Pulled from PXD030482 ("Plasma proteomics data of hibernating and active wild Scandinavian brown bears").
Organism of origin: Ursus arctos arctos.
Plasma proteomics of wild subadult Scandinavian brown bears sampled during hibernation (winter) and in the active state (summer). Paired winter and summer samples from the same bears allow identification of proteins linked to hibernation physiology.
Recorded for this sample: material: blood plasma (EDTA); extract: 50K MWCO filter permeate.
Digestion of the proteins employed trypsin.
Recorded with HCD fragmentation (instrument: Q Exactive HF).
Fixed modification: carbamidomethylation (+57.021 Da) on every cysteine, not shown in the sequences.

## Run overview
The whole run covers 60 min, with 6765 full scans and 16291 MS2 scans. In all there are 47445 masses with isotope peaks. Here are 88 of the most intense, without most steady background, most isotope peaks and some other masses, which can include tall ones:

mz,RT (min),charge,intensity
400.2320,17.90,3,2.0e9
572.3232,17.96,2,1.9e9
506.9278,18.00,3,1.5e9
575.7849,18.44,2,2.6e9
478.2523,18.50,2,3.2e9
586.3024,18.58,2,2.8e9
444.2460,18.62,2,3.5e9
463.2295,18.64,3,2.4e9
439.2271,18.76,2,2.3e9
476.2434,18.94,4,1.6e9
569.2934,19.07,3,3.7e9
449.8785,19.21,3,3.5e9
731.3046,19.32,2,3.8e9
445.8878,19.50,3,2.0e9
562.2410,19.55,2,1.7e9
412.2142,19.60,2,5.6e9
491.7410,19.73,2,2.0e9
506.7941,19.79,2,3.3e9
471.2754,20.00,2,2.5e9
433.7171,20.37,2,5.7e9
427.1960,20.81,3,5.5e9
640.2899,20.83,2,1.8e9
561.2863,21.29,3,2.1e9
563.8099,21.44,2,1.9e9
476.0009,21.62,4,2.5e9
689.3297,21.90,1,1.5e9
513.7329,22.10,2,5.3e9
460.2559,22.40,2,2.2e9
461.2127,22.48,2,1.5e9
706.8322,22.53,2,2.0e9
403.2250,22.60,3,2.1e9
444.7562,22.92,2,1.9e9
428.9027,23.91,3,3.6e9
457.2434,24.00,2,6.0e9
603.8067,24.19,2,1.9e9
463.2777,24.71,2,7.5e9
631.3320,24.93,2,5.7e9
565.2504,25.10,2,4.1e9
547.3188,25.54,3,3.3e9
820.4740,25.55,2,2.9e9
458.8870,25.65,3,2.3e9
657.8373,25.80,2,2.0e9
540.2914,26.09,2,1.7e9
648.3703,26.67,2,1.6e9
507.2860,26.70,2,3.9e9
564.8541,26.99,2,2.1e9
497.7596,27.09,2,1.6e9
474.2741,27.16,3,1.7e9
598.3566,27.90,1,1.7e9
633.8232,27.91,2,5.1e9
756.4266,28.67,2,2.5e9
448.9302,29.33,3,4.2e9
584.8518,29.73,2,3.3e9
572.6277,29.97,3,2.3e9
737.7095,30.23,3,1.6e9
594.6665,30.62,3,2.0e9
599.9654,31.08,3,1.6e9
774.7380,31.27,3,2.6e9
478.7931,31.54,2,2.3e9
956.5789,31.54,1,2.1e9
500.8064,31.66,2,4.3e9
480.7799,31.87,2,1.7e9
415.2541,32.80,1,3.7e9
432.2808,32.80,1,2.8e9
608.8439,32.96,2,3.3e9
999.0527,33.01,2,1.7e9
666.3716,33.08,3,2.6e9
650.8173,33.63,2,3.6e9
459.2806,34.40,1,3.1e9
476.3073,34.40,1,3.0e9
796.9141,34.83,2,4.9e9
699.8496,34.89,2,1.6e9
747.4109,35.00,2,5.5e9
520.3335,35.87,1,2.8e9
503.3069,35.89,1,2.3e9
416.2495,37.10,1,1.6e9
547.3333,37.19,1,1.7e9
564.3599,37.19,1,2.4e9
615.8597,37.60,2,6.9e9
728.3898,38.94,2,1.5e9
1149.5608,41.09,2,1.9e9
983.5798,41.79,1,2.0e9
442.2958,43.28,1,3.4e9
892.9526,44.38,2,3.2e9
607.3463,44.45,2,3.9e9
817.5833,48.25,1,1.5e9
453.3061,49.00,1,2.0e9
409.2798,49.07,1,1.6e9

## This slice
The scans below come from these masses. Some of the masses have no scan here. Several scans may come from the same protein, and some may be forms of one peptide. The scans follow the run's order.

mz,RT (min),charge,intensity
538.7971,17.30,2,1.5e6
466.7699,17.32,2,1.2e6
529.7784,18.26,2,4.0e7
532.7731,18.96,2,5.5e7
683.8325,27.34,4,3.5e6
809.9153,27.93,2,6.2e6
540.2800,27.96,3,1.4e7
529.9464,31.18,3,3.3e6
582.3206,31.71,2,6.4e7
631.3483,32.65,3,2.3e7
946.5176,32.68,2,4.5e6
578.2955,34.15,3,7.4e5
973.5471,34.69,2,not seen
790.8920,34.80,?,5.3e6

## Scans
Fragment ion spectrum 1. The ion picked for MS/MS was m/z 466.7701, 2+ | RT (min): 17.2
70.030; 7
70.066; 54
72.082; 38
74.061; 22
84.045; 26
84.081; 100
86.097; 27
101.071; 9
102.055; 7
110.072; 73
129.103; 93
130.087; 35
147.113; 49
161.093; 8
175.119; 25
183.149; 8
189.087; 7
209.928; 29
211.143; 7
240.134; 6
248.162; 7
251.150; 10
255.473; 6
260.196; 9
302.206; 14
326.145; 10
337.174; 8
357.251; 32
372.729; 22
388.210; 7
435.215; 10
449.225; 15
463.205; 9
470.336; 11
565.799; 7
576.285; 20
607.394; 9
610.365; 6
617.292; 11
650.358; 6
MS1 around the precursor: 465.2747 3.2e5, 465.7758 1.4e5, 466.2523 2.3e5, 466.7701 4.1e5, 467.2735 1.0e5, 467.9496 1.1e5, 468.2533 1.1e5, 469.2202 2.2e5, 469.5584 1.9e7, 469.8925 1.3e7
Interpreted peaks:
147.113,y1
260.196,y2
357.251,y3
470.336,y4
607.394,y5
372.729,y6++
189.087,b2
326.145,b3
463.205,b4
576.285,b5
337.174,b6++
129.103,y1-H2O
130.087,y1-NH3
74.061,a1
161.093,a2
183.149,internal LP-CO
211.143,internal LP
251.150,internal HL
388.210,internal HHL
70.066,immonium P
84.081,immonium K-NH3
86.097,immonium L/I
110.072,immonium H
Best hit: TSHHLPLK, very strong
Source protein: Apolipoprotein B-100 (APOB, A0A8M1F8I6, Ursus maritimus)

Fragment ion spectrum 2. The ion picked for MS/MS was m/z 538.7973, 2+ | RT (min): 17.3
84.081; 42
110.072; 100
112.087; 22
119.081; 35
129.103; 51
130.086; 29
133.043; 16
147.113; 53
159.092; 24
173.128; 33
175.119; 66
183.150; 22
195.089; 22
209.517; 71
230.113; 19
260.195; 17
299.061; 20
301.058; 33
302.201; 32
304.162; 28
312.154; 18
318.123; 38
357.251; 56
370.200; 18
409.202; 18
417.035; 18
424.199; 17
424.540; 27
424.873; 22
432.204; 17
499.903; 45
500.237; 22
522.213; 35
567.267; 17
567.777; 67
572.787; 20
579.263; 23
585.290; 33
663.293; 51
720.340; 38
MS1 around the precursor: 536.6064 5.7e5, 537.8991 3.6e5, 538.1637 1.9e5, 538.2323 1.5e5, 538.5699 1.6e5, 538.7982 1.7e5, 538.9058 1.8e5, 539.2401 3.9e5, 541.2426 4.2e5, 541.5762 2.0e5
Compared with scan 1, the neutral mass is about 144.05 Da heavier. The two peak together, so the shorter may have broken off the longer in the ion source. Recurring here: that scan's y1, y2 and y3. Moved by the same mass, divided by the ion's charge: scan 1's b5 to 720.340 (b7 here), b6++ to 409.202 (b8++ here).
Interpreted peaks:
147.113,y1
260.195,y2
357.251,y3
720.340,b7
409.202,b8++
129.103,y1-H2O
130.086,y1-NH3
84.081,immonium K-NH3
110.072,immonium H
Best hit: GSTSHHLPLK, strong
Source protein: Apolipoprotein B-100 (APOB, A0A8M1F8I6, Ursus maritimus)

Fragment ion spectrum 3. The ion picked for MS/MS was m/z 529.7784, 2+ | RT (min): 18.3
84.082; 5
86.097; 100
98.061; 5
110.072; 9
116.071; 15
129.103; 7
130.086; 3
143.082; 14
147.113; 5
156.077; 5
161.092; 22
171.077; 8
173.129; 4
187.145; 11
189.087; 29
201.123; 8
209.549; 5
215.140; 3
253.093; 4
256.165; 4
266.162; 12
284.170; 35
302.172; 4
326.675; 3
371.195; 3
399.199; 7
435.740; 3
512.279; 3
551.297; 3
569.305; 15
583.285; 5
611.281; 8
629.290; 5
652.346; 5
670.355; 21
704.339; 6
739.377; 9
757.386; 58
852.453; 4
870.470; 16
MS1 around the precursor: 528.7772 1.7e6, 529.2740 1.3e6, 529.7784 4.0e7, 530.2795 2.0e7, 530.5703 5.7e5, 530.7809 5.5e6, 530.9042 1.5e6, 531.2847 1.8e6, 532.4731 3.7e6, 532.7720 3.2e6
Interpreted peaks:
147.113,y1
284.170,y2
399.199,y3
512.279,y4
569.305,y5
670.355,y6
757.386,y7
870.470,y8
435.740,y8++
189.087,b2
302.172,b3
129.103,y1-H2O
130.086,y1-NH3
266.162,y2-H2O
551.297,y5-H2O
652.346,y6-H2O
326.675,y6-H2O++
739.377,y7-H2O
852.453,y8-H2O
171.077,b2-H2O
371.195,b4-H2O
161.092,a2
173.129,internal IS-CO
187.145,internal TI-CO
201.123,internal IS
215.140,internal TI
253.093,internal DH
84.082,immonium K-NH3
86.097,immonium L/I
110.072,immonium H
Best hit: STISTGLDHK, very strong
Source protein: Apolipoprotein B-100 (APOB, A0A8M1F8I6, Ursus maritimus)

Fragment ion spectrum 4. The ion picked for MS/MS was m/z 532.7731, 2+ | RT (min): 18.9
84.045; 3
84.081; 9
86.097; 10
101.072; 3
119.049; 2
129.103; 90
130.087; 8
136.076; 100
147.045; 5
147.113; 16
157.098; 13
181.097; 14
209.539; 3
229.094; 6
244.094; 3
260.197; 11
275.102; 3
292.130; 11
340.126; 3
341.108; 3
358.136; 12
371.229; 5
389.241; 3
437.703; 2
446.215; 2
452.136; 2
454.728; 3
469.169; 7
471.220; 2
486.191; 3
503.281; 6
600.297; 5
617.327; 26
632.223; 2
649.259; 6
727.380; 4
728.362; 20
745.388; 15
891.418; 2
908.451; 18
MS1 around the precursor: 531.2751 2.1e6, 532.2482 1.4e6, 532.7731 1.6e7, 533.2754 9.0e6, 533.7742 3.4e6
Interpreted peaks:
147.113,y1
260.197,y2
389.241,y3
503.281,y4
617.327,y5
745.388,y6
908.451,y7
454.728,y7++
157.098,b2
130.087,y1-NH3
371.229,y3-H2O
600.297,y5-NH3
727.380,y6-H2O
728.362,y6-NH3
891.418,y7-NH3
446.215,y7-NH3++
129.103,a2
229.094,internal NN
244.094,internal NE
292.130,internal YQ
340.126,internal NNE-H2O
358.136,internal NNE
471.220,internal NNEI
84.045,immonium E-H2O
84.081,immonium K-NH3
86.097,immonium L/I
101.072,immonium Q
136.076,immonium Y
Best hit: GVYQNNEIK, very strong
Source protein: Apolipoprotein B-100 (APOB, A0A8M1F8I6, Ursus maritimus)

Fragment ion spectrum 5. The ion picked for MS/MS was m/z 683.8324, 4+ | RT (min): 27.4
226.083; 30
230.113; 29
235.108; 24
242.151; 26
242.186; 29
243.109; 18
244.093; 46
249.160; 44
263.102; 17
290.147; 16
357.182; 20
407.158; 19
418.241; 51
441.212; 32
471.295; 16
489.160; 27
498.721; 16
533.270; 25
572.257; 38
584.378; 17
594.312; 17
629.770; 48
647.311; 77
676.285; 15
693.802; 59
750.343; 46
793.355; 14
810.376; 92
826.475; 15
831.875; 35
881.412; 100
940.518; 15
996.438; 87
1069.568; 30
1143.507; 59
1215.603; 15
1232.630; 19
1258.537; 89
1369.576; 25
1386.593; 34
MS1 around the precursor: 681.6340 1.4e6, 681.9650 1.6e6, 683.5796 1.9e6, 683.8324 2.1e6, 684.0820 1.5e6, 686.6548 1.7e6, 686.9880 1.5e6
Interpreted peaks:
290.147,y2
418.241,y3
533.270,y4
647.311,y5
810.376,y6
881.412,y7
441.212,y7++
996.438,y8
498.721,y8++
1143.507,y9
572.257,y9++
1258.537,y10
629.770,y10++
1386.593,y11
693.802,y11++
750.343,y12++
831.875,y13++
242.186,b2
471.295,b4
584.378,b5
826.475,b7
940.518,b8
1069.568,b9
1232.630,b10
793.355,y6-NH3
1369.576,y11-NH3
1215.603,b10-NH3
226.083,internal NE-H2O
230.113,internal TQ
235.108,internal AY
242.151,internal QL
243.109,internal NQ
244.093,internal NE
263.102,internal DF
407.158,internal NEY
Best hit: LKTQLNQNEYIQDFDAYNDKDR with an M+1 precursor, very strong
Source protein: Apolipoprotein B-100 (APOB, A0A8M1F8I6, Ursus maritimus)

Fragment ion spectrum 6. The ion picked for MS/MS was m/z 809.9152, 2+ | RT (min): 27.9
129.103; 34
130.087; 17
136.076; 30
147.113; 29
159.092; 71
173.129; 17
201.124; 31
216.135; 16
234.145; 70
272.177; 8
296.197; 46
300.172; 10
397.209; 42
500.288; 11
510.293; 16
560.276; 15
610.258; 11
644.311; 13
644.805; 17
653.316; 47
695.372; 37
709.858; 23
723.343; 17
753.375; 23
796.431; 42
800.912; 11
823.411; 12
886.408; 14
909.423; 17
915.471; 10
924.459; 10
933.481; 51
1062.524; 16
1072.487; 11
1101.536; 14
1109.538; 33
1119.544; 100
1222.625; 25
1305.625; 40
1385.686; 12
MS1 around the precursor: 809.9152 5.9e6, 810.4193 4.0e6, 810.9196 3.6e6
Interpreted peaks:
147.113,y1
234.145,y2
397.209,y3
510.293,y4
695.372,y6
933.481,y8
1062.524,y9
1119.544,y10
560.276,y10++
1305.625,y11
653.316,y11++
709.858,y12++
753.375,y13++
201.124,b2
500.288,b4
823.411,b7
924.459,b8
1109.538,b10
1222.625,b11
1385.686,b12
129.103,y1-H2O
130.087,y1-NH3
216.135,y2-H2O
915.471,y8-H2O
1101.536,y10-H2O
644.311,y11-H2O++
644.805,y11-NH3++
296.197,b3-H2O
173.129,a2
800.912,parent-H2O++
272.177,internal LW-CO
300.172,internal LW
136.076,immonium Y
159.092,immonium W
Best hit: LSLWGEHTGQLYSK, very strong
Source protein: Apolipoprotein B-100 (APOB, A0A8M1F8I6, Ursus maritimus)

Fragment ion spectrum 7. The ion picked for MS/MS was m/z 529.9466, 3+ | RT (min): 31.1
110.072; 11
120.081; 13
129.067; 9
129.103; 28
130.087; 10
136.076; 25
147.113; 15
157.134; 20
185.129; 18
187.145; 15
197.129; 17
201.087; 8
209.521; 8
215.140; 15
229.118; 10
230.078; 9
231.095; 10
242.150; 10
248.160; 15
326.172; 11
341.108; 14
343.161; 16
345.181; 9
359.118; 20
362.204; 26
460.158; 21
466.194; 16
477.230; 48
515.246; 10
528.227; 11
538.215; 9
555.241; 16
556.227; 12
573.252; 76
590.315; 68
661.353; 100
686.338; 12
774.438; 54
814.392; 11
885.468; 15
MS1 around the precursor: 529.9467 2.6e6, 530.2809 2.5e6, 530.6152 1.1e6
Interpreted peaks:
147.113,y1
248.160,y2
362.204,y3
477.230,y4
590.315,y5
661.353,y6
774.438,y7
215.140,b2
573.252,b5
686.338,b6
814.392,b7
129.103,y1-H2O
130.087,y1-NH3
345.181,y3-NH3
885.468,y8-NH3
197.129,b2-H2O
326.172,b3-H2O
555.241,b5-H2O
556.227,b5-NH3
187.145,a2
157.134,internal IA-CO
185.129,internal IA
229.118,internal DL
230.078,internal ND
242.150,internal LQ
341.108,internal END-H2O
343.161,internal NDL
359.118,internal END
Best hit: ITENDLQIALDNTK, very strong
Source protein: Apolipoprotein B-100 (APOB, A0A8M1F8I6, Ursus maritimus)

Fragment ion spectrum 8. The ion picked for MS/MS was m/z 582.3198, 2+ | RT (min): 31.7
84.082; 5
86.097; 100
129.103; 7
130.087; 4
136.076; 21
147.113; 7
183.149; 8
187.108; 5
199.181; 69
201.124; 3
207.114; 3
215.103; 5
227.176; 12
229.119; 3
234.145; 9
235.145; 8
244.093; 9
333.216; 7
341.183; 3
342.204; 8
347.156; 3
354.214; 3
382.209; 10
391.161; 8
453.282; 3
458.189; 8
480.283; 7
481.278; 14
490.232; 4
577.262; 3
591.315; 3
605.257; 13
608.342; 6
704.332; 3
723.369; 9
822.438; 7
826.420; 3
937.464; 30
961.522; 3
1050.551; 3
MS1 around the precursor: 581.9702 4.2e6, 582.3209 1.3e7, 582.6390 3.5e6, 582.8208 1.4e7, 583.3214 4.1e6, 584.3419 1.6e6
Interpreted peaks:
147.113,y1
234.145,y2
333.216,y3
480.283,y4
608.342,y5
723.369,y6
822.438,y7
937.464,y8
1050.551,y9
227.176,b2
342.204,b3
129.103,y1-H2O
130.087,y1-NH3
591.315,y5-NH3
199.181,a2
187.108,internal VS
201.124,internal ID-CO
215.103,internal DV
229.119,internal ID
244.093,internal DQ
391.161,internal DQF
458.189,internal DVDQ
490.232,internal VDQF
84.082,immonium K-NH3
86.097,immonium L/I
Best hit: LIDVDQFVSK, very strong
Source protein: Apolipoprotein B-100 (APOB, A0A8M1F8I6, Ursus maritimus)

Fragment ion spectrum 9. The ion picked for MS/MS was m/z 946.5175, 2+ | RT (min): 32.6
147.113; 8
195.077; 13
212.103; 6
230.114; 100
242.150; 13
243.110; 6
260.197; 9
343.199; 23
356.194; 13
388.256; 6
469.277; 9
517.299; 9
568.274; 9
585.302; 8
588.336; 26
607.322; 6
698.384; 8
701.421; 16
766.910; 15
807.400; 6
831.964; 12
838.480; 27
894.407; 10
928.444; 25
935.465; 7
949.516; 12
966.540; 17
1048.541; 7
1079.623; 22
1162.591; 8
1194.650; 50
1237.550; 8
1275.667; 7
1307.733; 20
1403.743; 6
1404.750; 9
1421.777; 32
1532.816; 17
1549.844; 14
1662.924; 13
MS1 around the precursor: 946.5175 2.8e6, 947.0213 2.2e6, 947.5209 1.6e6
Interpreted peaks:
147.113,y1
260.197,y2
388.256,y3
517.299,y4
588.336,y5
701.421,y6
838.480,y7
966.540,y8
1079.623,y9
1194.650,y10
1307.733,y11
1421.777,y12
1549.844,y13
1662.924,y14
831.964,y14++
230.114,b2
343.199,b3
585.302,b5
698.384,b6
949.516,y8-NH3
1404.750,y12-NH3
1532.816,y13-NH3
766.910,y13-NH3++
212.103,b2-H2O
568.274,b5-NH3
242.150,internal QI
243.110,internal QN
356.194,internal IQN
469.277,internal IQNI
Best hit: TQIQNIDIQHLAEQLK, very strong
Source protein: Apolipoprotein B-100 (APOB, A0A8M1F8I6, Ursus maritimus)

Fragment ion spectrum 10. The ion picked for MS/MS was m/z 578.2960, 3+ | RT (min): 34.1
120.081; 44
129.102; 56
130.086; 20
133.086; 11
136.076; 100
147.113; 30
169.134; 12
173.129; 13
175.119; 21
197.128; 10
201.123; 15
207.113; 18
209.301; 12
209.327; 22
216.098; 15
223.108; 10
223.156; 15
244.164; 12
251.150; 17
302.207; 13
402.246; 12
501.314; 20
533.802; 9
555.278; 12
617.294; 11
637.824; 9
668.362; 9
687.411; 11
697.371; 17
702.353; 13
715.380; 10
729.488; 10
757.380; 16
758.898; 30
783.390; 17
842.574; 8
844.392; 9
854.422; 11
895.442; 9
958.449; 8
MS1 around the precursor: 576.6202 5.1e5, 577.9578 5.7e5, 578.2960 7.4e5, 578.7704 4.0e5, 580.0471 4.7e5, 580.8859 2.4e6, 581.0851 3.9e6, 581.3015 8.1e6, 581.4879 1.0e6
Interpreted peaks:
147.113,y1
555.278,y5
668.362,y6
783.390,y7
854.422,y8
251.150,b2
715.380,b6
129.102,y1-H2O
130.086,y1-NH3
697.371,b6-H2O
223.156,a2
136.076,immonium Y
Best hit: HIYTISYADLSASYK with an M+1 precursor, very strong
Source protein: Apolipoprotein B-100 (APOB, A0A8M1F8I6, Ursus maritimus)

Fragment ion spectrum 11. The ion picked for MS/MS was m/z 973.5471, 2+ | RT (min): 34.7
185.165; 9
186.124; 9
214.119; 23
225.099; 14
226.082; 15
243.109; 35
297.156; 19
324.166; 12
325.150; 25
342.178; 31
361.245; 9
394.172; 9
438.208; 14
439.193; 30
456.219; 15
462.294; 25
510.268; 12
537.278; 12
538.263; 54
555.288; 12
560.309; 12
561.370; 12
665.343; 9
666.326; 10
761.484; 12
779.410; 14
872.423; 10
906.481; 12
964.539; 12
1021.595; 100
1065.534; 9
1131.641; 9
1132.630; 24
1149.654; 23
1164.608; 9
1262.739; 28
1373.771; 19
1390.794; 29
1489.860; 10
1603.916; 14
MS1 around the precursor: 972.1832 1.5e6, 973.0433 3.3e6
Interpreted peaks:
361.245,y3
462.294,y4
761.484,y7
1021.595,y9
1149.654,y10
1262.739,y11
1390.794,y12
1489.860,y13
1603.916,y14
243.109,b2
342.178,b3
456.219,b4
555.288,b5
1131.641,y10-H2O
1132.630,y10-NH3
1373.771,y12-NH3
225.099,b2-H2O
226.082,b2-NH3
324.166,b3-H2O
325.150,b3-NH3
438.208,b4-H2O
439.193,b4-NH3
537.278,b5-H2O
538.263,b5-NH3
665.343,b6-H2O
666.326,b6-NH3
779.410,b7-NH3
906.481,b8-H2O
964.539,parent-NH3++
186.124,internal NV-CO
214.119,internal NV
560.309,internal PYSLV
Best hit: QNVNVQLQPYSLVTTLK with an M+1 precursor, very strong
Source protein: Apolipoprotein B-100 (APOB, A0A8M1F8I6, Ursus maritimus)

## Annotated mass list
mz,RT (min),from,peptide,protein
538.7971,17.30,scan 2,GSTSHHLPLK,APOB
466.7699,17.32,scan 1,TSHHLPLK,APOB
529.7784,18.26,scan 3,STISTGLDHK,APOB
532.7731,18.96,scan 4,GVYQNNEIK,APOB
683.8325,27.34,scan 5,LKTQLNQNEYIQDFDAYNDKDR with an M+1 precursor,APOB
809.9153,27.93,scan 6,LSLWGEHTGQLYSK,APOB
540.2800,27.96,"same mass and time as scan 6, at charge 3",LSLWGEHTGQLYSK,APOB
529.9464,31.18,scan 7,ITENDLQIALDNTK,APOB
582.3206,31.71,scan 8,LIDVDQFVSK,APOB
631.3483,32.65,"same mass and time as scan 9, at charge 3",TQIQNIDIQHLAEQLK,APOB
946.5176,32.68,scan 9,TQIQNIDIQHLAEQLK,APOB
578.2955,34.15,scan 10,HIYTISYADLSASYK with an M+1 precursor,APOB
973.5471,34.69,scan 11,QNVNVQLQPYSLVTTLK with an M+1 precursor,APOB
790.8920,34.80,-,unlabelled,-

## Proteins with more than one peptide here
- Scans 1, 2, 3, 4, 5, 6, 7, 8, 9, 10 and 11: 11 peptides of Apolipoprotein B-100 (APOB, A0A8M1F8I6, Ursus maritimus). These scans cover residues 1776-1792, 1823-1846, 1911-1924, 1942-1961, 1977-1998, 2095-2104, 2145-2158 and 2265-2280 of its 4441 residues.